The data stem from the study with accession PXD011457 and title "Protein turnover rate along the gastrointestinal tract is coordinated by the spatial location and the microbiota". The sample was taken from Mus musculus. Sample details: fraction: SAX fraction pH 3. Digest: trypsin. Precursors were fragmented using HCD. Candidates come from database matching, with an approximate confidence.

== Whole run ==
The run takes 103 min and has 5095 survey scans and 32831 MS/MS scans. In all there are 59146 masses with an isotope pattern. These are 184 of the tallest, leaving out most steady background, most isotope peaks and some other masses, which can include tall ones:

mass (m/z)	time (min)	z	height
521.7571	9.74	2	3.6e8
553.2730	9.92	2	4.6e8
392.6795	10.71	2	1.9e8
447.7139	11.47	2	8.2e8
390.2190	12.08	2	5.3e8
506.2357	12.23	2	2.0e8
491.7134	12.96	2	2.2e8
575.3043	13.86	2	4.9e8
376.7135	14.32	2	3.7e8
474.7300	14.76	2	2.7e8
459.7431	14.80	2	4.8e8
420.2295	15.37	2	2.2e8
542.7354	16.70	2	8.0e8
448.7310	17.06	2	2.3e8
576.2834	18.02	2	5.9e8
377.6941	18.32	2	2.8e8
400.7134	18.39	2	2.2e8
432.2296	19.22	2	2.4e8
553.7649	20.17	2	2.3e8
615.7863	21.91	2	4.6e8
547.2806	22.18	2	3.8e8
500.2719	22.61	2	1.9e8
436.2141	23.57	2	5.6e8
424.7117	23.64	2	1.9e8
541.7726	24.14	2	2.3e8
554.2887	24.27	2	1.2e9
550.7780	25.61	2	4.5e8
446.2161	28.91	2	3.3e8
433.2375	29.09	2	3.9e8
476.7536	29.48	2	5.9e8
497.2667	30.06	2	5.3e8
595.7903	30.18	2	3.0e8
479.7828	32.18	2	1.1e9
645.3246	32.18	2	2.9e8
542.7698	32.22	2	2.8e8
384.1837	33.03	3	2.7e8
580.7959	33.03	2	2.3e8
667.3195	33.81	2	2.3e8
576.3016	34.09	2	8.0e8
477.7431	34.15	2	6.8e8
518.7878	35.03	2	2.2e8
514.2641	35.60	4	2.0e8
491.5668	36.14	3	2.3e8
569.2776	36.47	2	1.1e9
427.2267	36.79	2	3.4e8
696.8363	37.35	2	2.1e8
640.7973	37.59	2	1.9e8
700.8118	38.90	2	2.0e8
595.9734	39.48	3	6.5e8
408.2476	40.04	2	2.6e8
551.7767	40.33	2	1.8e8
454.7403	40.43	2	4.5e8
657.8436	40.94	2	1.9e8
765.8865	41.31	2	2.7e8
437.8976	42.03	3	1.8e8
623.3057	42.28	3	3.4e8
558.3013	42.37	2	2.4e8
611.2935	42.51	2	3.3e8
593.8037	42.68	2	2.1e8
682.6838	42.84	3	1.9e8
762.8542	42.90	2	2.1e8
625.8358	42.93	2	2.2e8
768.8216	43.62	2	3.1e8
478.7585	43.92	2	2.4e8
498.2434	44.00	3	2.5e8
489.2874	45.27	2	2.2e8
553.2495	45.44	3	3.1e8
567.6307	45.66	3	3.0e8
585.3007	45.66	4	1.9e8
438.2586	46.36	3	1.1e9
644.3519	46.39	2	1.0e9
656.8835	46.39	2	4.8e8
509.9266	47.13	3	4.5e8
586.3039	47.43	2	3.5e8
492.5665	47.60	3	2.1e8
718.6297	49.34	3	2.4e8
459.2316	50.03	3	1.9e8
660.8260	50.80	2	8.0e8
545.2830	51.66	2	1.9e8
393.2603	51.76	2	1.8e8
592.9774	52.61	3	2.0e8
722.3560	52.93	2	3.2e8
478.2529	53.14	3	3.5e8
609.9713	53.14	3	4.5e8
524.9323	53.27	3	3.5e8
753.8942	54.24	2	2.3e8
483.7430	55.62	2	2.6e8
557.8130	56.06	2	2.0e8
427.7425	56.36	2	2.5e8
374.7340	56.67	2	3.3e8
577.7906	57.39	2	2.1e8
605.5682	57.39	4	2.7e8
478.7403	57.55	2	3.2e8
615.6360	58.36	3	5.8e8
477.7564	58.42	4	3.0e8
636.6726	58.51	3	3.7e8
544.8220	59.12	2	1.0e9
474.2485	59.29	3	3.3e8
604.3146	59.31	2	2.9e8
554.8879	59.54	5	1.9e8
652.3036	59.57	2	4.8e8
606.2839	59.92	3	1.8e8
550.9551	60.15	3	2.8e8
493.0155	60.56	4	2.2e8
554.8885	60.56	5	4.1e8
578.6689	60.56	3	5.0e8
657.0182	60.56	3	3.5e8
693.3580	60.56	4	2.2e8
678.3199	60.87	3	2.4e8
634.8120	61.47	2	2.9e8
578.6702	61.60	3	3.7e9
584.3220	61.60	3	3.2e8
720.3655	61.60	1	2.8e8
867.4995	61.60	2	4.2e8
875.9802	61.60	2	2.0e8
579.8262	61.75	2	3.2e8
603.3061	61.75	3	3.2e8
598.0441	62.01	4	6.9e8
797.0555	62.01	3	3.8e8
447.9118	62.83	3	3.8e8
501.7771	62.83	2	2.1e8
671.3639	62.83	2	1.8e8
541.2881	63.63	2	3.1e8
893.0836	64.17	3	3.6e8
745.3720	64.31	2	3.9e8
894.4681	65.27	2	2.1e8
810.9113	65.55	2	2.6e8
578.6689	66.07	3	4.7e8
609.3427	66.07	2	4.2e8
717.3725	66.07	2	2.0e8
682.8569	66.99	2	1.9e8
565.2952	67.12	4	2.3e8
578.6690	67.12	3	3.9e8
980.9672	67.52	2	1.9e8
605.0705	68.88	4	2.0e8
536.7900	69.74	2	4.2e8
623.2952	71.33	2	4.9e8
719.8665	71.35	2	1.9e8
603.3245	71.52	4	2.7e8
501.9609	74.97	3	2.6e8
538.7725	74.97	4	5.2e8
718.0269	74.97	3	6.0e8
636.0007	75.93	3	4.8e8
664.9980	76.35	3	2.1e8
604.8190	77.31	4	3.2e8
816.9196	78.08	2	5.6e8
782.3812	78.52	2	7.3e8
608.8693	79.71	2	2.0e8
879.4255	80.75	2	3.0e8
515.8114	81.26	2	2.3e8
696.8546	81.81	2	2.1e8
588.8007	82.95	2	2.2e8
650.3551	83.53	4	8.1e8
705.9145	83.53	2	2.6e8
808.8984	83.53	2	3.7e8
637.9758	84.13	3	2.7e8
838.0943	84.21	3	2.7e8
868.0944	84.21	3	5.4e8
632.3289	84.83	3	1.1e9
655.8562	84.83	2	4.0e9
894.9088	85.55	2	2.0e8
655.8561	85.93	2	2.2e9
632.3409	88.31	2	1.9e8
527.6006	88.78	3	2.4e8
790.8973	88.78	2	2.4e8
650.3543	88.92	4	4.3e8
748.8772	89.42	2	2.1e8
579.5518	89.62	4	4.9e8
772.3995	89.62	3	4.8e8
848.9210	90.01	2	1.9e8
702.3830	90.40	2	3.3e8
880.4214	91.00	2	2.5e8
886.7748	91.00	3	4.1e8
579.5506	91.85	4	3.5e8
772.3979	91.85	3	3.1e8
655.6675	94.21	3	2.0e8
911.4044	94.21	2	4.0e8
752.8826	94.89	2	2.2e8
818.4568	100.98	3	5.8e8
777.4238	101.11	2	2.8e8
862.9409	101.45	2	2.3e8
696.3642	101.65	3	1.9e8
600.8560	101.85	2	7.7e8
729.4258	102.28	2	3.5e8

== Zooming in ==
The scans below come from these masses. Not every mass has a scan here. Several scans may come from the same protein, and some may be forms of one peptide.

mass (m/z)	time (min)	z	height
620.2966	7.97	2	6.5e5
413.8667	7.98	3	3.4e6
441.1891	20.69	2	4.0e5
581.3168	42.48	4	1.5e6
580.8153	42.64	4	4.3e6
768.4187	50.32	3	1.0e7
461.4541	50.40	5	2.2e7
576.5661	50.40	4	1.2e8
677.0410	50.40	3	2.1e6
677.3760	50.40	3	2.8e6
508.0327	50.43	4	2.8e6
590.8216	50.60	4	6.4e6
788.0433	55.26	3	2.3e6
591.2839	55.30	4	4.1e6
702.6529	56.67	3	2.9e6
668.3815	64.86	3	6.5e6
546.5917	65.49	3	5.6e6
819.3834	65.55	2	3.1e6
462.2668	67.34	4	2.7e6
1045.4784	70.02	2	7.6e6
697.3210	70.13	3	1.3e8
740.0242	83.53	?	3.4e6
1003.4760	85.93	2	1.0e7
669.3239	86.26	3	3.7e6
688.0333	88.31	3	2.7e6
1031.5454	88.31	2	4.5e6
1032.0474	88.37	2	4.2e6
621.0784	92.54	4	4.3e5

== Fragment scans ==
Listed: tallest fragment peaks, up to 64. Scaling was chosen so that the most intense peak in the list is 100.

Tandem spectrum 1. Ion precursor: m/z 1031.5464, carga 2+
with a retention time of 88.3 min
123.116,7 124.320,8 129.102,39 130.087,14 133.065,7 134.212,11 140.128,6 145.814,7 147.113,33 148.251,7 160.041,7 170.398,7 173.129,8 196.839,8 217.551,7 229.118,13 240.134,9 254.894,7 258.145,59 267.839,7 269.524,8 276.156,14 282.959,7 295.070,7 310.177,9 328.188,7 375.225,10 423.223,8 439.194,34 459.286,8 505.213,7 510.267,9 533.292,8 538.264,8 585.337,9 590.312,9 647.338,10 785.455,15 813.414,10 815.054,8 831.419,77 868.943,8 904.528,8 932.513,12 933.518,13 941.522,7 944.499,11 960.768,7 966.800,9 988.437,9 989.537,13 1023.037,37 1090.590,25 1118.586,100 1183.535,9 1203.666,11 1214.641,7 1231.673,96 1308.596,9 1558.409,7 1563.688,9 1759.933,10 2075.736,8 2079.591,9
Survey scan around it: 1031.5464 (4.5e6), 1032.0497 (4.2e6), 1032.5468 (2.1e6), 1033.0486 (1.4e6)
Best match: [+42.0106]-VSVTRTVFGELPSGGGTVEK, probability 0.99
Fragment matches: 129.10 (y1-H2O), 130.09 (y1-NH3), 147.11 (y1), 229.12 (b2), 258.15 (y2-H2O), 276.16 (y2), 310.18 (b3-H2O), 328.19 (b3), 375.23 (y3), 533.29 (y5), 585.34 (b5), 590.31 (y6), 647.34 (y7), 785.46 (b7), 813.41 (y9-H2O), 831.42 (y9), 904.53 (a8), 932.51 (b8), 933.52 (b8 M+1), 944.50 (y10), 989.54 (b9), 1023.04 (p-NH3++), 1090.59 (a10), 1118.59 (b10), 1214.64 (b11-NH3), 1231.67 (b11)

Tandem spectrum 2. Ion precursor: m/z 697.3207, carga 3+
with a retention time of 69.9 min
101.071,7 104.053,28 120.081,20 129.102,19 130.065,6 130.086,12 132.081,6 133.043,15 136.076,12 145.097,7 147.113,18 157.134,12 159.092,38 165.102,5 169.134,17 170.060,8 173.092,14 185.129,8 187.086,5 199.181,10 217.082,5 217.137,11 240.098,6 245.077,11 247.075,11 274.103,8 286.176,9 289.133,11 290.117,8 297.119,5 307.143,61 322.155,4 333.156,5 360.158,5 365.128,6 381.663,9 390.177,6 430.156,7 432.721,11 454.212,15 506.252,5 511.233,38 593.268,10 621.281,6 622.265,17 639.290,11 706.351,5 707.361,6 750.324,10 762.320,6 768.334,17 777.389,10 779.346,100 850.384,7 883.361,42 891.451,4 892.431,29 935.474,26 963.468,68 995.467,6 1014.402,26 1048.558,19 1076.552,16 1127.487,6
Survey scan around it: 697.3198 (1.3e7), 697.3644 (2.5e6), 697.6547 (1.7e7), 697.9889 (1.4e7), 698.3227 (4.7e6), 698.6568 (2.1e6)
Best match: WYRTGDIALMDEQGFC[+57.0215]K, probability 0.99
Fragment matches: 101.07 (imm(Q)), 104.05 (imm(M)), 120.08 (imm(F)), 129.10 (y1-H2O), 130.09 (y1-NH3), 133.04 (imm(C(cam))), 136.08 (imm(Y)), 147.11 (y1), 157.13 (int(IA-CO)), 159.09 (imm(W)), 185.13 (int(IA)), 217.08 (int(DE-CO)), 245.08 (int(DE)), 247.08 (int(MD)), 274.10 (int(TGD)), 289.13 (y2-H2O), 290.12 (y2-NH3), 307.14 (y2), 322.16 (a2), 333.16 (int(QGF)), 360.16 (int(LMD)), 365.13 (int(GFC[+57.0215])), 381.66 (b6-NH3++), 390.18 (b6++), 430.16 (int(DEQG)), 454.21 (y3), 506.25 (b3), 511.23 (y4), 622.27 (y5-NH3), 639.29 (y5), 750.32 (y6-H2O), 762.32 (b6-NH3), 768.33 (y6), 779.35 (b6), 883.36 (y7), 892.43 (b7), 935.47 (a8), 963.47 (b8), 1014.40 (y8), 1048.56 (a9), 1076.55 (b9), 1127.49 (y9)

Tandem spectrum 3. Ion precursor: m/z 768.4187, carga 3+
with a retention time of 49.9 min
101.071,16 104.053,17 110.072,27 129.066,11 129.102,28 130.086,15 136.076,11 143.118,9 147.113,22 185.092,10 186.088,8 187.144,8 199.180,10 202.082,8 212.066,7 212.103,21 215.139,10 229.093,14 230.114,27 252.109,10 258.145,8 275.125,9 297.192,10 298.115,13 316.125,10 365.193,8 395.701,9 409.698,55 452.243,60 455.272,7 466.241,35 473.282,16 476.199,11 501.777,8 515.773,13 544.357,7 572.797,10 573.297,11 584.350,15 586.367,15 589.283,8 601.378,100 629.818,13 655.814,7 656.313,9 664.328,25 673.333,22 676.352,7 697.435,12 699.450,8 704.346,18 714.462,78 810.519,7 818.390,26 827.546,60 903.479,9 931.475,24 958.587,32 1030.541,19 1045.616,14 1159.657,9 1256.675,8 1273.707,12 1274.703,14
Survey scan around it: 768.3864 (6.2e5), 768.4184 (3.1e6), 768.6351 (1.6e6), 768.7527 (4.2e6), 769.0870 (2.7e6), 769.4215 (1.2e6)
Best match: GATLSHHNIVNNSMLIGQRLK, probability 0.99
Fragment matches: 101.07 (a2), 104.05 (imm(M)), 110.07 (imm(H)), 129.07 (b2), 129.10 (y1-H2O), 130.09 (y1-NH3), 147.11 (y1), 186.09 (int(GQ)), 187.14 (int(TL-CO)), 202.08 (int(NS)), 212.10 (b3-H2O), 215.14 (int(TL)), 229.09 (int(NN)), 230.11 (b3), 252.11 (int(HN)), 275.13 (int(HH)), 298.12 (int(NNS-H2O)), 316.13 (int(NNS)), 365.19 (int(HNI)), 409.70 (b8++), 455.27 (int(IGQR)), 466.24 (b9++), 476.20 (int(SHHN)), 515.77 (b10++), 544.36 (y4), 572.80 (b11++), 573.30 (b11++ M+1), 584.35 (y5-NH3), 601.38 (y5), 629.82 (b12++), 664.33 (b13-H2O++), 673.33 (b13++), 676.35 (a7), 697.44 (y6-NH3), 704.35 (b7), 714.46 (y6), 810.52 (y7-NH3), 818.39 (b8), 827.55 (y7), 903.48 (a9), 931.48 (b9), 958.59 (y8), 1030.54 (b10), 1045.62 (y9), 1159.66 (y10), 1256.68 (y11-NH3), 1273.71 (y11), 1274.70 (y11 M+1)

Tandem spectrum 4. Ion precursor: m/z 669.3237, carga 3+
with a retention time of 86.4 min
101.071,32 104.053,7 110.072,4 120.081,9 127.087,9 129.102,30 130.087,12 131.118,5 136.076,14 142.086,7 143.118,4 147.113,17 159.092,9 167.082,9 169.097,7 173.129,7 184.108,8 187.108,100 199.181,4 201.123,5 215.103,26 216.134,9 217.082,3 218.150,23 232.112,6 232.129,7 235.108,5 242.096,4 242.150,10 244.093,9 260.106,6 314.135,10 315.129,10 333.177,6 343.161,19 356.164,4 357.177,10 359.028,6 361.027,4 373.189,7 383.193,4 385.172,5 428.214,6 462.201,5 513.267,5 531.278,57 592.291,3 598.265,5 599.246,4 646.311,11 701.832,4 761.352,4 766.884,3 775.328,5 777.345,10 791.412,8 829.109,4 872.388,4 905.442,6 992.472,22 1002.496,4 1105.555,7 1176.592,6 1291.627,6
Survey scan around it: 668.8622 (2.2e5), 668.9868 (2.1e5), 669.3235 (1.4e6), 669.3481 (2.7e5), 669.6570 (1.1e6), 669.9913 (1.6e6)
Best match: DVQMLQDAISKMDPTDAK, probability 0.99
Fragment matches: 101.07 (imm(Q)), 104.05 (imm(M)), 129.10 (y1-H2O), 130.09 (y1-NH3), 147.11 (y1), 187.11 (a2), 201.12 (y2-NH3), 215.10 (b2), 216.13 (int(SK)), 217.08 (int(TD)), 218.15 (y2), 232.11 (int(QM-CO)), 242.15 (int(LQ)), 244.09 (int(QD)), 260.11 (int(QM)), 314.14 (int(DPT)), 315.13 (int(QDA)), 333.18 (y3), 343.16 (b3), 357.18 (int(LQD)), 373.19 (int(QML)), 385.17 (int(PTDA)), 428.21 (int(LQDA)), 462.20 (int(SKMD)), 513.27 (y5-H2O), 531.28 (y5), 646.31 (y6), 701.83 (y13-NH3++), 766.88 (y14++), 777.35 (y7), 905.44 (y8), 992.47 (y9), 1105.56 (y10), 1176.59 (y11), 1291.63 (y12)

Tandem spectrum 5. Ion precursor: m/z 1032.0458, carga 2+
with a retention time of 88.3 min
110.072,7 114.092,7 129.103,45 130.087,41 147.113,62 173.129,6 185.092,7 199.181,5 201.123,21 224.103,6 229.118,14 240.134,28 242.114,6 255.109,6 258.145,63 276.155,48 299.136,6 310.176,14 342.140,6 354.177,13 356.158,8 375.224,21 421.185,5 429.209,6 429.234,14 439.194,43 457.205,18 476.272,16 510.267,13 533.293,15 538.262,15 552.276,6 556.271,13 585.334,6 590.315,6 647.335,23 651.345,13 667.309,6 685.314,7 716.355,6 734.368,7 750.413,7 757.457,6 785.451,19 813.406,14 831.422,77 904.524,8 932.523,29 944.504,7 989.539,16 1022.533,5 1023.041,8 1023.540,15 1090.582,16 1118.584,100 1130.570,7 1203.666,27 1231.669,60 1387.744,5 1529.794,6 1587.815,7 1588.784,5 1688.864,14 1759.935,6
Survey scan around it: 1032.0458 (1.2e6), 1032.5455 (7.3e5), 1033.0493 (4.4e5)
Against scan 1, this peptide measures about 1.00 Da heavier. The peaks in common include that scan's y1, y2, y3, y5, y6, y7, y9 and y10.
Best match: [+43.0058]-VSVTRTVFGELPSGGGTVEK, probability 0.85
Fragment matches: 129.10 (y1-H2O), 130.09 (y1-NH3), 147.11 (y1), 224.10 (int(PSG-H2O)), 242.11 (int(PSG)), 258.15 (y2-H2O), 276.16 (y2), 299.14 (int(PSGG)), 356.16 (int(PSGGG)), 375.22 (y3), 457.21 (int(PSGGGT)), 476.27 (y4), 533.29 (y5), 590.32 (y6), 647.34 (y7), 716.36 (y8-H2O), 734.37 (y8), 813.41 (y9-H2O), 831.42 (y9), 944.50 (y10), 1023.04 (p-H2O++), 1023.54 (p-H2O++ M+1), 1130.57 (y12), 1587.82 (b16), 1688.86 (b17)

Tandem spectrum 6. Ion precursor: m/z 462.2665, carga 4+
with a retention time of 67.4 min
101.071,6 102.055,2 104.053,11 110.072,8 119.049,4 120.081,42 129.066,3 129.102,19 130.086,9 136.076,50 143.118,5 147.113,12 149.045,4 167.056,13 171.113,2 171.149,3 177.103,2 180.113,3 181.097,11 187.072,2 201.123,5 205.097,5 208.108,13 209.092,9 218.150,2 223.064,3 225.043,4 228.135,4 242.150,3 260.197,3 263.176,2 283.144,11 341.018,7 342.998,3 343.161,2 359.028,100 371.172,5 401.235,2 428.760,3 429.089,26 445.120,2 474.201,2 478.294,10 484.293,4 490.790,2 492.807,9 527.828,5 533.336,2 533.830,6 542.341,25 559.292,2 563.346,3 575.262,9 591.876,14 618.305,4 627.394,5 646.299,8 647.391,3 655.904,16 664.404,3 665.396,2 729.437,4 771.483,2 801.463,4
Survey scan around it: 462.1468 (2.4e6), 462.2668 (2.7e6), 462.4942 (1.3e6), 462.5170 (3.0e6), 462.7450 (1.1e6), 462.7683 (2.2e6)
Best match: QPYFGAVVGRVANRIAK, probability 0.99
Fragment matches: 101.07 (a1), 120.08 (imm(F)), 129.07 (int(GA)), 129.10 (y1-H2O), 130.09 (y1-NH3), 136.08 (imm(Y)), 143.12 (int(AV-CO)), 147.11 (y1), 171.11 (int(AV)), 177.10 (int(FG-CO)), 201.12 (y2-NH3), 205.10 (int(FG)), 208.11 (b2-H2O), 209.09 (b2-NH3), 218.15 (y2), 228.14 (int(GAV)), 371.17 (b3-H2O), 484.29 (y9-NH3++), 492.81 (y9++), 533.83 (y10-NH3++), 542.34 (y10++), 575.26 (b5-H2O), 591.88 (y11++), 627.39 (y12++), 646.30 (b6-H2O), 647.39 (y13-NH3++), 655.90 (y13++), 729.44 (y14++), 771.48 (y7)

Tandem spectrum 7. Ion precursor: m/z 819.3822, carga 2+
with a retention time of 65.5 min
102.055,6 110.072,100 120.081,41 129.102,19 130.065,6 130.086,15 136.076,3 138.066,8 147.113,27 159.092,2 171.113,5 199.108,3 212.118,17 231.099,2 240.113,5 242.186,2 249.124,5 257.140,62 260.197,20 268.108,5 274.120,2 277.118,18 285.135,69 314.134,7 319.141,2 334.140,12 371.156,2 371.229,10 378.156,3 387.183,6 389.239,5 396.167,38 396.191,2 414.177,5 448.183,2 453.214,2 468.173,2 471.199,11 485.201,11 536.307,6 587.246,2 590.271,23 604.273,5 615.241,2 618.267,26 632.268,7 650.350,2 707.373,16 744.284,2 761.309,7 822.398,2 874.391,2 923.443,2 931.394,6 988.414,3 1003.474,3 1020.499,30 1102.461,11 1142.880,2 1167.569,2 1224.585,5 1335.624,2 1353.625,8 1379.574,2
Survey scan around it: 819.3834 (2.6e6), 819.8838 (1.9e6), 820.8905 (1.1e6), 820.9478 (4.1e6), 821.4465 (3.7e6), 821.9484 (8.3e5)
Best match: HFEGFPTDGNFELK, probability 0.99
Fragment matches: 102.06 (imm(E)), 110.07 (imm(H)), 120.08 (imm(F)), 129.10 (y1-H2O), 130.09 (y1-NH3), 147.11 (y1), 171.11 (int(PT-CO)), 199.11 (int(PT)), 242.19 (y2-H2O), 249.12 (int(FE-CO)), 257.14 (a2), 260.20 (y2), 277.12 (int(FE)), 285.14 (b2), 314.13 (int(PTD)), 319.14 (int(GNF)), 334.14 (int(FEG)), 371.16 (int(PTDG)), 371.23 (y3-H2O), 389.24 (y3), 396.17 (b3-H2O), 414.18 (b3), 448.18 (int(GNFE)), 471.20 (b4), 485.20 (int(PTDGN)), 536.31 (y4), 590.27 (a5), 618.27 (b5), 632.27 (int(PTDGNF)), 650.35 (y5), 707.37 (y6), 822.40 (y7), 923.44 (y8), 931.39 (b8), 988.41 (b9), 1003.47 (y9-NH3), 1020.50 (y9), 1102.46 (b10), 1167.57 (y10), 1224.59 (y11), 1335.62 (y12-H2O), 1353.63 (y12)

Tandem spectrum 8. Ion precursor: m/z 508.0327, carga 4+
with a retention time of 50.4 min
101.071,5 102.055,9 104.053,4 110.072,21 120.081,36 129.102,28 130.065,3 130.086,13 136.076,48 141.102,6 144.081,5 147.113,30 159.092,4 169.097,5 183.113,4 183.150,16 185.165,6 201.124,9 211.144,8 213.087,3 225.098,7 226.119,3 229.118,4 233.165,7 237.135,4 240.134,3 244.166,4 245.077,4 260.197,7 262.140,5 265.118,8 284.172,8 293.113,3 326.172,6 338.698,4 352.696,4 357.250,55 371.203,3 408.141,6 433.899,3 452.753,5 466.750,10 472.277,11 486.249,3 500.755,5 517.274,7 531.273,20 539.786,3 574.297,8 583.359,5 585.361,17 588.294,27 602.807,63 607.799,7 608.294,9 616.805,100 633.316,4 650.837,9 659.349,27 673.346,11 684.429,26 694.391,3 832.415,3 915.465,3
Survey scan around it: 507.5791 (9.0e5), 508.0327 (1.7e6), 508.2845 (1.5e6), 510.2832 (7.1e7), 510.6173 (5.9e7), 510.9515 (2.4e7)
Best match: VYRREVEENGIVLDPLK, probability 0.99
Fragment matches: 102.06 (imm(E)), 129.10 (y1-H2O), 130.09 (y1-NH3), 136.08 (imm(Y)), 147.11 (y1), 183.15 (int(PL-CO)), 201.12 (int(EV-CO)), 211.14 (int(PL)), 213.09 (int(DP)), 229.12 (int(EV)), 260.20 (y2), 326.17 (int(LDP)), 352.70 (b5++), 357.25 (y3), 466.75 (b7++), 472.28 (y4), 531.27 (b8++), 585.36 (y5), 588.29 (b9++), 607.80 (b10-H2O++), 608.29 (b10-NH3++), 616.81 (b10++), 673.35 (b11++), 684.43 (y6), 915.47 (b7-NH3)

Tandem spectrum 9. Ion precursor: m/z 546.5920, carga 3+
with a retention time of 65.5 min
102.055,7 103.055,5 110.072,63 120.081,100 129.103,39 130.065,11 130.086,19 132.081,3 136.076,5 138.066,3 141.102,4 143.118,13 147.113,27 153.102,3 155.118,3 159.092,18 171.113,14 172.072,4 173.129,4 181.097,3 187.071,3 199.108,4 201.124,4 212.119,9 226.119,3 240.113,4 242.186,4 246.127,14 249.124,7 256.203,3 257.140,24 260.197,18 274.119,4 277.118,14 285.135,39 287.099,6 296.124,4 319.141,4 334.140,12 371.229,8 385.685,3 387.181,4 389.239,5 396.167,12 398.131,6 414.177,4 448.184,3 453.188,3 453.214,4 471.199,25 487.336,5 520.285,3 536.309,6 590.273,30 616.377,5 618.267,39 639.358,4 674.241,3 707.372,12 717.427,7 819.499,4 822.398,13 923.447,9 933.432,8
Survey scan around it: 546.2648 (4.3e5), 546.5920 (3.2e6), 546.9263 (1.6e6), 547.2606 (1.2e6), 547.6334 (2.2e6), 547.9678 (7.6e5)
Same neutral mass as scan 7, in a different charge state and at about the same time. Recurring here: that scan's b5, y1, y2, y3, y4, y6, y7 and y8.
Best match: HFEGFPTDGNFELK, probability 0.99
Fragment matches: 102.06 (imm(E)), 110.07 (imm(H)), 120.08 (imm(F)), 129.10 (y1-H2O), 130.09 (y1-NH3), 147.11 (y1), 171.11 (int(PT-CO)), 172.07 (int(GN)), 181.10 (int(PT-H2O)), 187.07 (int(EG)), 199.11 (int(PT)), 242.19 (y2-H2O), 249.12 (int(FE-CO)), 257.14 (a2), 260.20 (y2), 277.12 (int(FE)), 285.14 (b2), 287.10 (int(DGN)), 319.14 (int(GNF)), 334.14 (int(FEG)), 371.23 (y3-H2O), 389.24 (y3), 396.17 (b3-H2O), 414.18 (b3), 448.18 (int(GNFE)), 453.19 (b4-H2O), 471.20 (b4), 536.31 (y4), 590.27 (a5), 618.27 (b5), 707.37 (y6), 822.40 (y7), 923.45 (y8)

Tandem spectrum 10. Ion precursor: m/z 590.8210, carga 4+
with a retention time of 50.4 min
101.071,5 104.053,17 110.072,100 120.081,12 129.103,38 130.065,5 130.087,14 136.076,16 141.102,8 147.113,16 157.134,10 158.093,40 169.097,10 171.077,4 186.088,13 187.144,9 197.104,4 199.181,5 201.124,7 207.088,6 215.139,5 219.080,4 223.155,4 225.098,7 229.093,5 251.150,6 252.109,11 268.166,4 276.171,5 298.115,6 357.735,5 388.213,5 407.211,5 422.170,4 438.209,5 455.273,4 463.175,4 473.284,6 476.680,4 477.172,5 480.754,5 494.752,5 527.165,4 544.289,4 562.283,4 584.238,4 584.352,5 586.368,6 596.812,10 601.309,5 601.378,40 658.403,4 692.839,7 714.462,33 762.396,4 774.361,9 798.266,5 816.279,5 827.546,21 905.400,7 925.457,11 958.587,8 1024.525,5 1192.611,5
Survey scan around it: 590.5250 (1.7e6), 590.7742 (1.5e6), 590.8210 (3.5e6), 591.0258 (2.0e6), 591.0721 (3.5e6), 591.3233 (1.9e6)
Against scan 3, this peptide measures about 57.02 Da heavier. The peaks in common include scan 3's y1, y5, y6, y7 and y8. Shifted by that mass, divided by the ion's charge: scan 3's b2 to 186.09, b8++ to 438.21, b9++ to 494.75, b10++ to 544.29, b11++ to 601.31.
Best match: [+57.0215]-GATLSHHNIVNNSMLIGQRLK, probability 0.65
Fragment matches: 101.07 (imm(Q)), 104.05 (imm(M)), 110.07 (imm(H)), 129.10 (y1-H2O), 130.09 (y1-NH3), 147.11 (y1), 158.09 (a2), 186.09 (b2), 187.14 (int(TL-CO)), 197.10 (int(SH-CO)), 201.12 (int(LS)), 207.09 (int(SH-H2O)), 215.14 (int(TL)), 219.08 (int(SM)), 225.10 (int(SH)), 229.09 (int(NN)), 252.11 (int(HN)), 357.74 (y6++), 438.21 (b8++), 455.27 (int(IGQR)), 494.75 (b9++), 544.29 (b10++), 584.35 (y5-NH3), 601.31 (b11++), 601.38 (y5), 692.84 (b13-H2O++), 714.46 (y6), 827.55 (y7), 958.59 (y8)

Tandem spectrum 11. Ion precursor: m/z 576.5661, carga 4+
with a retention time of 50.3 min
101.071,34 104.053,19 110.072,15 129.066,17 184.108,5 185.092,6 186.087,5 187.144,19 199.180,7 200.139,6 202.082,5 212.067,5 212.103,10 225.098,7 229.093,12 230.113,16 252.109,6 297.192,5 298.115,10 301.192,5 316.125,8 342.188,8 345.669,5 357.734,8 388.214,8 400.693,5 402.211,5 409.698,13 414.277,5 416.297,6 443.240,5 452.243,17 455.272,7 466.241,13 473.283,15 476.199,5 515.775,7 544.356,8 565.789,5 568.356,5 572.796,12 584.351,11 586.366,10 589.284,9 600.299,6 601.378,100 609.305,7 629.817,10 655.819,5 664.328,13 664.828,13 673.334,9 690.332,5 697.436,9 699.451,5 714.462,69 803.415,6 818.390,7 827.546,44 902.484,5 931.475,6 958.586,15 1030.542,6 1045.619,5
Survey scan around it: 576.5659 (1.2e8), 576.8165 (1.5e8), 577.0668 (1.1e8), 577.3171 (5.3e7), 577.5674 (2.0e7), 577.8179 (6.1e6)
The same neutral mass as scan 3, at another charge and at about the same time. The peaks in common include scan 3's b12++, b13++, y4, y5, y6, y7, y8 and y9.
Best match: GATLSHHNIVNNSMLIGQRLK, probability 0.99
Fragment matches: 101.07 (a2), 104.05 (imm(M)), 110.07 (imm(H)), 129.07 (b2), 186.09 (int(GQ)), 200.14 (y3-NH3++), 202.08 (int(NS)), 212.10 (b3-H2O), 225.10 (int(SH)), 229.09 (int(NN)), 230.11 (b3), 252.11 (int(HN)), 298.12 (int(NNS-H2O)), 301.19 (y5++), 316.13 (int(NNS)), 342.19 (int(GQR)), 357.73 (y6++), 400.69 (b8-H2O++), 409.70 (b8++), 414.28 (y7++), 416.30 (y3), 455.27 (int(IGQR)), 466.24 (b9++), 476.20 (int(SHHN)), 515.78 (b10++), 544.36 (y4), 572.80 (b11++), 584.35 (y5-NH3), 601.38 (y5), 629.82 (b12++), 664.33 (b13-H2O++), 664.83 (b13-H2O++ M+1), 673.33 (b13++), 697.44 (y6-NH3), 714.46 (y6), 818.39 (b8), 827.55 (y7), 931.48 (b9), 958.59 (y8), 1030.54 (b10), 1045.62 (y9)

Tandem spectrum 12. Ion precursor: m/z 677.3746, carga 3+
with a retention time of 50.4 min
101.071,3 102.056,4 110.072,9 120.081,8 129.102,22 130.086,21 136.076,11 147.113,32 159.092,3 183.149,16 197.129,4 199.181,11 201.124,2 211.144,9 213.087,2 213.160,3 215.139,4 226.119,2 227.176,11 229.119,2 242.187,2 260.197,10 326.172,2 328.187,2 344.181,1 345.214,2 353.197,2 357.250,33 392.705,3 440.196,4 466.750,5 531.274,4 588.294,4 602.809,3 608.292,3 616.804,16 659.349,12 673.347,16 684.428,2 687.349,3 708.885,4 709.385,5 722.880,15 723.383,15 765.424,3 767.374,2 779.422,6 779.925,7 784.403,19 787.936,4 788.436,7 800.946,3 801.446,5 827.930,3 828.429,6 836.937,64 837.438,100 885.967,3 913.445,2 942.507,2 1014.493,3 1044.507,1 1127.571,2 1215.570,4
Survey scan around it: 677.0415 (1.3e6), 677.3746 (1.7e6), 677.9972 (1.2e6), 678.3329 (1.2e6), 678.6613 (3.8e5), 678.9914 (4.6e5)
Best match: VYRREVEENGIVLDPLK as its M+1 isotope, probability 0.99
Fragment matches: 102.06 (imm(E)), 129.10 (y1-H2O), 130.09 (y1-NH3), 136.08 (imm(Y)), 147.11 (y1), 183.15 (int(PL-CO)), 201.12 (int(EV-CO)), 211.14 (int(PL)), 213.09 (int(DP)), 213.16 (int(IV)), 229.12 (int(EV)), 242.19 (y2-H2O), 260.20 (y2), 326.17 (int(LDP)), 328.19 (int(VLD)), 344.18 (b5-NH3++), 357.25 (y3), 466.75 (b7++), 531.27 (b8++), 588.29 (b9++), 608.29 (b10-NH3++), 616.80 (b10++), 673.35 (b11++), 684.43 (y6), 722.88 (b12++), 723.38 (b12++ M+1), 779.42 (b13++), 779.93 (b13++ M+1), 827.93 (b14-H2O++), 828.43 (b14-NH3++), 836.94 (b14++), 837.44 (b14++ M+1), 1044.51 (b8-NH3), 1215.57 (b10-NH3)

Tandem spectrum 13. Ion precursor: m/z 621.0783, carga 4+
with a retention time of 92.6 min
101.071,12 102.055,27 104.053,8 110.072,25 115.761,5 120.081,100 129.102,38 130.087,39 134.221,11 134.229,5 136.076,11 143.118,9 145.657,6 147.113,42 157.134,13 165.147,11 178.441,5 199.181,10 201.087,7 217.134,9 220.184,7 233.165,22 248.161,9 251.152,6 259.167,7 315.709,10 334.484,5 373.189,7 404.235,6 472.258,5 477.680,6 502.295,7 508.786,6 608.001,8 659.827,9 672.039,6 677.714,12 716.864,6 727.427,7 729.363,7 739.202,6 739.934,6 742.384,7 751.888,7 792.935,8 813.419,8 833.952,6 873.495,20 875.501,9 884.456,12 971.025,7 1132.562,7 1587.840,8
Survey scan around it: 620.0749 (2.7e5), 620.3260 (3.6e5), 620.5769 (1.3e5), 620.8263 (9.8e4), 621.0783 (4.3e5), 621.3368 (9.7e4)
Best match: no reliable match

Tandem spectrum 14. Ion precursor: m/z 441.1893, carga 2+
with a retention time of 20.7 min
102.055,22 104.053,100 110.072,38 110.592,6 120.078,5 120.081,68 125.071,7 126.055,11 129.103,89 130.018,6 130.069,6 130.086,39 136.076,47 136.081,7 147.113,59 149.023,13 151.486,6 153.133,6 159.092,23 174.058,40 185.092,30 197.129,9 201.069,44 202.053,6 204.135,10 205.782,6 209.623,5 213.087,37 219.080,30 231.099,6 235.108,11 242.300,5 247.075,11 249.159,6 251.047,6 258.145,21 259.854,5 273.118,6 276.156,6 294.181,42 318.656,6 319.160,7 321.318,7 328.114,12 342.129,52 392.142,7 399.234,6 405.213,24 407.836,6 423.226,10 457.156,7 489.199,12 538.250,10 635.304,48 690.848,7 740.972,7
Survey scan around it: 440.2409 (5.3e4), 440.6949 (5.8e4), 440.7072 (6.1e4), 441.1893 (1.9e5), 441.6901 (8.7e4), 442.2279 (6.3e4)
Best match: MDPDEFK, probability 0.99
Fragment matches: 102.06 (imm(E)), 104.05 (imm(M)), 120.08 (imm(F)), 129.10 (y1-H2O), 130.09 (y1-NH3), 147.11 (y1), 219.08 (a2), 247.08 (b2), 294.18 (y2), 328.11 (int(DPD)), 342.13 (int(PDE)), 405.21 (y3-H2O), 423.23 (y3), 457.16 (int(DPDE)), 489.20 (int(PDEF)), 538.25 (y4), 635.30 (y5)

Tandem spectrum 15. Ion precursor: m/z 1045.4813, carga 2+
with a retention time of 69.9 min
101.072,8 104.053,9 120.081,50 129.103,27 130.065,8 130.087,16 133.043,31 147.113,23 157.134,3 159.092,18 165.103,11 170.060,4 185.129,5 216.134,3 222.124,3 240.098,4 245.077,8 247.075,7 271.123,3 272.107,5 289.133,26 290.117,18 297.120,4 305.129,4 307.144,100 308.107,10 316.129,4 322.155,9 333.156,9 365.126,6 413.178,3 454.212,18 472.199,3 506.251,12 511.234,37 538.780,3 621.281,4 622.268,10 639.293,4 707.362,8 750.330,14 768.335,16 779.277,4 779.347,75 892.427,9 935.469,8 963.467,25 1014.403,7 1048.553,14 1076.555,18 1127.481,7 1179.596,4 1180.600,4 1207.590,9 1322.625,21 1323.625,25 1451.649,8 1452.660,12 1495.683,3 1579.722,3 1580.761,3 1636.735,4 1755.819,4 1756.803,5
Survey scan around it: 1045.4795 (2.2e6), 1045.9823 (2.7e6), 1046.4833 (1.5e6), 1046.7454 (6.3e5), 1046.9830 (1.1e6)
The same neutral mass as scan 2, in a different charge state and at about the same time. The peaks in common include that scan's y1, y2, y3, y4, y5, y6, y8 and y9.
Best match: WYRTGDIALMDEQGFC[+57.0215]K, probability 0.99
Fragment matches: 101.07 (imm(Q)), 104.05 (imm(M)), 120.08 (imm(F)), 129.10 (y1-H2O), 130.09 (y1-NH3), 133.04 (imm(C(cam))), 147.11 (y1), 157.13 (int(IA-CO)), 159.09 (imm(W)), 185.13 (int(IA)), 245.08 (int(DE)), 247.08 (int(MD)), 289.13 (y2-H2O), 290.12 (y2-NH3), 307.14 (y2), 308.11 (int(FC[+57.0215])), 322.16 (a2), 333.16 (int(QGF)), 365.13 (int(GFC[+57.0215])), 454.21 (y3), 506.25 (b3), 511.23 (y4), 538.78 (b9++), 622.27 (y5-NH3), 639.29 (y5), 750.33 (y6-H2O), 768.34 (y6), 779.35 (b6), 892.43 (b7), 935.47 (a8), 963.47 (b8), 1014.40 (y8), 1048.55 (a9), 1076.56 (b9), 1127.48 (y9), 1179.60 (a10), 1180.60 (a10 M+1), 1207.59 (b10), 1322.63 (b11), 1323.63 (b11 M+1), 1579.72 (b13), 1636.74 (b14)

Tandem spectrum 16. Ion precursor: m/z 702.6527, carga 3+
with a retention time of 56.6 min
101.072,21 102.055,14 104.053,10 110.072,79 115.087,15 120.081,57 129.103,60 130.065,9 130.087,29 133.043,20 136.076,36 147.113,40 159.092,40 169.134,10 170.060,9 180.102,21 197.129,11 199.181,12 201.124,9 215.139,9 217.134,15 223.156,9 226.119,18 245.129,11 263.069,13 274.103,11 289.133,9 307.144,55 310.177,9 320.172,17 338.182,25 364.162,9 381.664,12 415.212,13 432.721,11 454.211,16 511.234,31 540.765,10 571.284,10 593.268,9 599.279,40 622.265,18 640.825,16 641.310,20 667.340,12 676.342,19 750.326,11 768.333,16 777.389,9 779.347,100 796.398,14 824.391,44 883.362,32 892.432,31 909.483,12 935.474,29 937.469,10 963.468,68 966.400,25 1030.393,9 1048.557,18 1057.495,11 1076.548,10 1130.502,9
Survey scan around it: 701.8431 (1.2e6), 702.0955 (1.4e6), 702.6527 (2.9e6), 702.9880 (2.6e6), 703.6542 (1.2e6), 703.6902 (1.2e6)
Against scan 15, this peptide measures about 15.99 Da heavier. Shared peaks include scan 15's b7, b8, b9, y1, y2, y3, y4 and y6. Moved by the same mass: that scan's y8 to 1030.39.
Best match: WYRTGDIALM[+15.9949]DEQGFC[+57.0215]K, probability 0.99
Fragment matches: 101.07 (imm(Q)), 102.06 (imm(E)), 104.05 (imm(M)), 120.08 (imm(F)), 129.10 (y1-H2O), 130.09 (y1-NH3), 133.04 (imm(C(cam))), 136.08 (imm(Y)), 147.11 (y1), 159.09 (imm(W)), 263.07 (int(M[+15.9949]D)), 274.10 (int(TGD)), 289.13 (y2-H2O), 307.14 (y2), 320.17 (int(YR)), 381.66 (b6-NH3++), 454.21 (y3), 511.23 (y4), 622.27 (y5-NH3), 750.33 (y13++), 768.33 (y6), 779.35 (b6), 883.36 (y7), 892.43 (b7), 935.47 (a8), 963.47 (b8), 966.40 (y8-CH4SO), 1030.39 (y8), 1048.56 (a9), 1076.55 (b9)

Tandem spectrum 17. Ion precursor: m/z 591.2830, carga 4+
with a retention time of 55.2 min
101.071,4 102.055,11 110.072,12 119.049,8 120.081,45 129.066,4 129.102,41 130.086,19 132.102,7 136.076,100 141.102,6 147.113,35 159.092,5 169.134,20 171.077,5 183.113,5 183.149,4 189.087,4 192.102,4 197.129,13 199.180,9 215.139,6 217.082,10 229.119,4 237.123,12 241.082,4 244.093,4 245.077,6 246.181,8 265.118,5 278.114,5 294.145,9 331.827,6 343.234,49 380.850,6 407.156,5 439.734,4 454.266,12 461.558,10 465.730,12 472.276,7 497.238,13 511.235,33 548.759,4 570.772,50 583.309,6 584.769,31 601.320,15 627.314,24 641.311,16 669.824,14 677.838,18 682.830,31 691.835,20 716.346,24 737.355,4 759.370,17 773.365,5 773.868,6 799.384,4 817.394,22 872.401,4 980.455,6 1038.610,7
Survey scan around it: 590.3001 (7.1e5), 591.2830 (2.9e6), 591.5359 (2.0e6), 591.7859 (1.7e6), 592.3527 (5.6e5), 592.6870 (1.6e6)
Best match: TNERRGFC[+57.0215]FITYTDEEPVK, probability 0.99
Fragment matches: 102.06 (imm(E)), 120.08 (imm(F)), 129.10 (y1-H2O), 130.09 (y1-NH3), 136.08 (imm(Y)), 147.11 (y1), 169.13 (int(PV-CO)), 189.09 (int(TD-CO)), 197.13 (int(PV)), 215.14 (int(IT)), 217.08 (int(TD)), 237.12 (int(TY-CO)), 244.09 (int(NE)), 245.08 (int(DE)), 246.18 (y2), 265.12 (int(TY)), 343.23 (y3), 454.27 (y4-H2O), 461.56 (b11+++), 472.28 (y4), 511.24 (b8++), 583.31 (y5-H2O), 584.77 (b9++), 601.32 (y5), 641.31 (b10++), 682.83 (b11-H2O++), 691.84 (b11++), 716.35 (y6), 773.37 (b12++), 773.87 (b12++ M+1), 799.38 (y7-H2O), 817.39 (y7), 872.40 (b14-H2O++), 980.46 (y8)

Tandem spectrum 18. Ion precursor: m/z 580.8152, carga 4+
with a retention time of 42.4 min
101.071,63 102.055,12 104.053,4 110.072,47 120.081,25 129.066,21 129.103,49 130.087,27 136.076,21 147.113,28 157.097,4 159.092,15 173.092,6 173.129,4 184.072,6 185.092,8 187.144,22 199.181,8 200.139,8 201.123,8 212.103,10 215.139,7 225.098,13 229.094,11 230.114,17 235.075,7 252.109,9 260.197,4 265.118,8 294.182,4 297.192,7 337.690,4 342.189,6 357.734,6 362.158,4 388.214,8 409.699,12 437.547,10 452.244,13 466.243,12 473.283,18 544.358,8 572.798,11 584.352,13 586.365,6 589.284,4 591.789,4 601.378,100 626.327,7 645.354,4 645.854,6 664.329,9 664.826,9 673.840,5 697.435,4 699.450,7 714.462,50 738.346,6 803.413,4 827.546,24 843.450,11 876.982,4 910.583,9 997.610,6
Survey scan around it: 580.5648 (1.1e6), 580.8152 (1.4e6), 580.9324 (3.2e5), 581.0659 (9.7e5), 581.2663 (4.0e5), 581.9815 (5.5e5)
Best match: GATLSHHNIVNNSM[+15.9949]LIGQRLK as its M+1 isotope, probability 0.99
Fragment matches: 101.07 (a2), 104.05 (imm(M)), 110.07 (imm(H)), 129.07 (b2), 129.10 (y1-H2O), 130.09 (y1-NH3), 147.11 (y1), 173.09 (int(AT)), 173.13 (int(LS-CO)), 187.14 (int(TL-CO)), 200.14 (y3-NH3++), 201.12 (int(LS)), 212.10 (b3-H2O), 215.14 (int(TL)), 225.10 (int(SH)), 229.09 (int(NN)), 230.11 (b3), 235.08 (int(SM[+15.9949])), 252.11 (int(HN)), 260.20 (y2), 342.19 (int(GQR)), 357.73 (y6++), 362.16 (int(SHH)), 409.70 (b8++), 466.24 (b9++), 544.36 (y4), 572.80 (b11++), 584.35 (y5-NH3), 601.38 (y5), 645.35 (y11++), 645.85 (y11++ M+1), 664.33 (b13-H2O++), 664.83 (b13-NH3++), 697.44 (y6-NH3), 714.46 (y6), 738.35 (b14-NH3++), 827.55 (y7), 876.98 (y15++), 910.58 (y8-CH4SO), 997.61 (y9-CH4SO)

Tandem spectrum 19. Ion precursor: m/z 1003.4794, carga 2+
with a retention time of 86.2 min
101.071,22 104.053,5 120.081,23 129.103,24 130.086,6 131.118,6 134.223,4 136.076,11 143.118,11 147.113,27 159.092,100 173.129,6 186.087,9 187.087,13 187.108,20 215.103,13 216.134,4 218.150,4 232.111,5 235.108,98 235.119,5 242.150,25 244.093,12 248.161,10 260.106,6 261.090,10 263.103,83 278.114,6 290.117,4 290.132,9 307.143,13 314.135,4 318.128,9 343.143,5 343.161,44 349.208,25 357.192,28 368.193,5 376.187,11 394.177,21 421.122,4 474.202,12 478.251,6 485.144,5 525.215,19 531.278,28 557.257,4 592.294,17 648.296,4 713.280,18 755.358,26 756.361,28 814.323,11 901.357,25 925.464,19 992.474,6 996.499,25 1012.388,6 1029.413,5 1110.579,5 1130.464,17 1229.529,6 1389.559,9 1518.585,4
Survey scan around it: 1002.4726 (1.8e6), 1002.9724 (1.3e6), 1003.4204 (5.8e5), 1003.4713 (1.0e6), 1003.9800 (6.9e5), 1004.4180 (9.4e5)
The same neutral mass as scan 4, at another charge and at about the same time. Recurring here: scan 4's b2, b3, y1, y2, y5 and y9.
Best match: DVQMLQDAISKMDPTDAK, probability 0.90
Fragment matches: 101.07 (imm(Q)), 104.05 (imm(M)), 129.10 (y1-H2O), 130.09 (y1-NH3), 147.11 (y1), 187.11 (a2), 215.10 (b2), 218.15 (y2), 343.16 (b3), 474.20 (b4), 531.28 (y5), 992.47 (y9)
Probable co-eluting peptide: DFLQGSSC[+57.0215]IAGIYNETTK [z=2] - 248.16 (y2), 263.10 (b2), 349.21 (y3), 376.19 (b3), 478.25 (y4), 592.29 (y5), 648.30 (b6), 755.36 (y6), 925.46 (y8), 996.50 (y9)

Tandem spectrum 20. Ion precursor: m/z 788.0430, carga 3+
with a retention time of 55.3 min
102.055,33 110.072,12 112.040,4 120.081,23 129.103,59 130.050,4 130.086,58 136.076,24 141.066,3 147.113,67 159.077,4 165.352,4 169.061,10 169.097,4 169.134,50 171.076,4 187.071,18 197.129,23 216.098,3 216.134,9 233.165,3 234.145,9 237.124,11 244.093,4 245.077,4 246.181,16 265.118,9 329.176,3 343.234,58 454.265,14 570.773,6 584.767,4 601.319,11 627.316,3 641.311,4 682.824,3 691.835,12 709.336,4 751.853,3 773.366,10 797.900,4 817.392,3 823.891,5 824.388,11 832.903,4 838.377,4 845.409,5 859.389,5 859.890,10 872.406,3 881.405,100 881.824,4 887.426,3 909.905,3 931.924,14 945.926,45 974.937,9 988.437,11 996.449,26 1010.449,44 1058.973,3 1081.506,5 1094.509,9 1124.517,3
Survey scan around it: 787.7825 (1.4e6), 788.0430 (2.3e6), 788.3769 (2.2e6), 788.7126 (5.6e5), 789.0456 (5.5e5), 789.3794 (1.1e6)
Same neutral mass as scan 17, at another charge and at about the same time. The peaks in common include scan 17's b10++, b11++, b12++, y1, y2, y3, y5 and y7.
Best match: TNERRGFC[+57.0215]FITYTDEEPVK, probability 0.99
Fragment matches: 102.06 (imm(E)), 120.08 (imm(F)), 129.10 (y1-H2O), 130.09 (y1-NH3), 136.08 (imm(Y)), 147.11 (y1), 169.13 (int(PV-CO)), 197.13 (int(PV)), 216.10 (b2), 237.12 (int(TY-CO)), 244.09 (int(NE)), 245.08 (int(DE)), 246.18 (y2), 265.12 (int(TY)), 329.18 (b5++), 343.23 (y3), 454.27 (y4-H2O), 584.77 (b9++), 601.32 (y5), 641.31 (b10++), 682.82 (b11-H2O++), 691.84 (b11++), 773.37 (b12++), 817.39 (y7), 823.89 (b13++), 872.41 (b14-H2O++), 881.41 (b14++), 945.93 (b15++), 1010.45 (b16++), 1058.97 (b17++), 1081.51 (y9)

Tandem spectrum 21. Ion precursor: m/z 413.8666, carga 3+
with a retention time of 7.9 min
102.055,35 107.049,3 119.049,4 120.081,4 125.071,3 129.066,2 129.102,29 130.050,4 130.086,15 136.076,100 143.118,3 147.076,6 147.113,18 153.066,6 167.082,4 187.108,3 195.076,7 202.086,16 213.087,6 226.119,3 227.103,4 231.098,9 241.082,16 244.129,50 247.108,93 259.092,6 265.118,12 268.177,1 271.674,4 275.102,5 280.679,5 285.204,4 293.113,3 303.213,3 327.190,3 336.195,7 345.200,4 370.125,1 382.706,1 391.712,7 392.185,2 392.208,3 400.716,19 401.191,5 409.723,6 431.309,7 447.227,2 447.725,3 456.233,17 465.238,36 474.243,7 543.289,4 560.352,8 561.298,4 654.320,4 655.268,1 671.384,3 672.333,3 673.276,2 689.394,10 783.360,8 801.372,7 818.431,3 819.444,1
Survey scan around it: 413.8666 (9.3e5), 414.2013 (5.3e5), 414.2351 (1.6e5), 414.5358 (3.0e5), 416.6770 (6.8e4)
Best match: EYEEEERKK, probability 0.99
Fragment matches: 102.06 (a1), 129.10 (y1-H2O), 130.09 (y1-NH3), 136.08 (imm(Y)), 147.11 (y1), 231.10 (int(EE-CO)), 241.08 (int(EE-H2O)), 259.09 (int(EE)), 265.12 (a2), 271.67 (y4-H2O++), 275.10 (b2-H2O), 280.68 (y4++), 285.20 (int(RK)), 293.11 (b2), 336.20 (y5-H2O++), 345.20 (y5++), 400.72 (y6-H2O++), 409.72 (y6++), 431.31 (y3), 465.24 (y7-H2O++), 474.24 (y7++), 543.29 (int(EERK)), 560.35 (y4), 671.38 (y5-H2O), 689.39 (y5), 818.43 (y6)

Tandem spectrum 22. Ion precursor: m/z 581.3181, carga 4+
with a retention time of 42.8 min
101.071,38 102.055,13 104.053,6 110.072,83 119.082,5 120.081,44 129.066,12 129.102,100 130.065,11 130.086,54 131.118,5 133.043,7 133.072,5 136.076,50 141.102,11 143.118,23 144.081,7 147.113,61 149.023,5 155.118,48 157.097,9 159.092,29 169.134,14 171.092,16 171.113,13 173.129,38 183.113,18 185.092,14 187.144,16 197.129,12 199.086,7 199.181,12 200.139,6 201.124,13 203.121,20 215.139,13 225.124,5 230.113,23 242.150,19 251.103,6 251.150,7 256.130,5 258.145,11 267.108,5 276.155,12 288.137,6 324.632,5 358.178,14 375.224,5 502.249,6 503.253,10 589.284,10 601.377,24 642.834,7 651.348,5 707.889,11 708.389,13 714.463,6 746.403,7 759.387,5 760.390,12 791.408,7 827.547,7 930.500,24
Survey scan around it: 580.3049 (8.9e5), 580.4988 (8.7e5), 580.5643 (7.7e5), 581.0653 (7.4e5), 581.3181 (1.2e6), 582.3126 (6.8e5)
Best match: GATLSHHNIVNNSM[+15.9949]LIGQRLK as its M+3 isotope, probability 0.90
Fragment matches: 101.07 (a2), 104.05 (imm(M)), 110.07 (imm(H)), 129.07 (b2), 129.10 (y1-H2O), 130.09 (y1-NH3), 147.11 (y1), 200.14 (y3-NH3++), 230.11 (b3), 502.25 (int(HHNI)), 503.25 (int(HHNI) M+1), 601.38 (y5), 714.46 (y6), 827.55 (y7)

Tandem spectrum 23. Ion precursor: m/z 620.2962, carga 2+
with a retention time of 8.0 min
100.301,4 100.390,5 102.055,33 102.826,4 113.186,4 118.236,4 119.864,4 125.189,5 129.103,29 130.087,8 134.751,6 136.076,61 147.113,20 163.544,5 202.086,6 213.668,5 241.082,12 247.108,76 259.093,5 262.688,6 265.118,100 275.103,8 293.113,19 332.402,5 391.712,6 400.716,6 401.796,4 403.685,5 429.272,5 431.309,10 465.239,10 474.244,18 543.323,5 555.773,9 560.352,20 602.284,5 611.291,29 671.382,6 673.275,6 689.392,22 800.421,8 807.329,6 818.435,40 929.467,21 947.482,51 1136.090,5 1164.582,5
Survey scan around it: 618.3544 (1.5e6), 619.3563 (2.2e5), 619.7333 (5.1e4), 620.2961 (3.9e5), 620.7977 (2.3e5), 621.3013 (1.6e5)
Same neutral mass as scan 21, at another charge and at about the same time. Recurring here: scan 21's b2, y1, y3, y4, y5, y6 and y7++.
Best match: EYEEEERKK, probability 0.99
Fragment matches: 102.06 (a1), 129.10 (y1-H2O), 130.09 (y1-NH3), 136.08 (imm(Y)), 147.11 (y1), 241.08 (int(EE-H2O)), 259.09 (int(EE)), 265.12 (a2), 275.10 (b2-H2O), 293.11 (b2), 400.72 (y6-H2O++), 431.31 (y3), 465.24 (y7-H2O++), 474.24 (y7++), 543.32 (y4-NH3), 555.77 (y8++), 560.35 (y4), 611.29 (p-H2O++), 671.38 (y5-H2O), 689.39 (y5), 800.42 (y6-H2O), 818.44 (y6), 929.47 (y7-H2O), 947.48 (y7)

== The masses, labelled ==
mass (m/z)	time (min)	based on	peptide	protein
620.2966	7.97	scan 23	EYEEEERKK	Cdc37
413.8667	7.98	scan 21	EYEEEERKK	Cdc37
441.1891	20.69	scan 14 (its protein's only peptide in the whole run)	MDPDEFK	Dhx58 (rests on one peptide)
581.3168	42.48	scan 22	GATLSHHNIVNNSM[+15.9949]LIGQRLK as its M+3 isotope	Acsf2
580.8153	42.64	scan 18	GATLSHHNIVNNSM[+15.9949]LIGQRLK as its M+1 isotope	Acsf2
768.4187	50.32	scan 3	GATLSHHNIVNNSMLIGQRLK	Acsf2
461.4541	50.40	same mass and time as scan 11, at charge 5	GATLSHHNIVNNSMLIGQRLK	Acsf2
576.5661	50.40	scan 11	GATLSHHNIVNNSMLIGQRLK	Acsf2
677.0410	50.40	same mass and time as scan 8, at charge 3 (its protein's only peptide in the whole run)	VYRREVEENGIVLDPLK	Cert1 (rests on one peptide)
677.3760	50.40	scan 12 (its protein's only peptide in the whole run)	VYRREVEENGIVLDPLK as its M+1 isotope	Cert1 (rests on one peptide)
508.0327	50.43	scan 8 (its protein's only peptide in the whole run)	VYRREVEENGIVLDPLK	Cert1 (rests on one peptide)
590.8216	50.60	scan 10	[+57.0215]-GATLSHHNIVNNSMLIGQRLK (uncertain)	Acsf2, if the peptide is right
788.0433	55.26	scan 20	TNERRGFC[+57.0215]FITYTDEEPVK	Hnrnpdl
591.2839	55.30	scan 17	TNERRGFC[+57.0215]FITYTDEEPVK	Hnrnpdl
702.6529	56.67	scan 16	WYRTGDIALM[+15.9949]DEQGFC[+57.0215]K	Acsf2
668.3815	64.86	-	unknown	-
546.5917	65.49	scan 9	HFEGFPTDGNFELK	Ptgr1
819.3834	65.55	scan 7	HFEGFPTDGNFELK	Ptgr1
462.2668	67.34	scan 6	QPYFGAVVGRVANRIAK	Galm
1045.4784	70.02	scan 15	WYRTGDIALMDEQGFC[+57.0215]K	Acsf2
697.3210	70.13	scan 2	WYRTGDIALMDEQGFC[+57.0215]K	Acsf2
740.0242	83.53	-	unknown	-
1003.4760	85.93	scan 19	DVQMLQDAISKMDPTDAK	Cdc37
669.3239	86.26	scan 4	DVQMLQDAISKMDPTDAK	Cdc37
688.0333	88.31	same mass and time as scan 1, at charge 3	[+42.0106]-VSVTRTVFGELPSGGGTVEK	Galm
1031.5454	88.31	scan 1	[+42.0106]-VSVTRTVFGELPSGGGTVEK	Galm
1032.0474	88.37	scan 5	[+43.0058]-VSVTRTVFGELPSGGGTVEK	Galm
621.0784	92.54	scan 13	unknown	-

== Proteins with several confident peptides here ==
- Scans 1, 5 and 6: 2 peptides of Galactose mutarotase (Galm, Q8K157). These scans cover residues 2-21 and 69-85 of its 342 residues.
- Scans 2, 3, 11, 15, 16, 18 and 22: 2 peptides of Medium-chain acyl-CoA ligase ACSF2, mitochondrial (Acsf2, Q8VCW8). These scans cover residues 272-292 and 488-504 of its 615 residues. Scan 10 may belong here too.
- Scans 4, 19, 21 and 23: 2 peptides of Hsp90 co-chaperone Cdc37 (Cdc37, Q61081). These scans cover residues 278-286 and 314-331 of its 379 residues.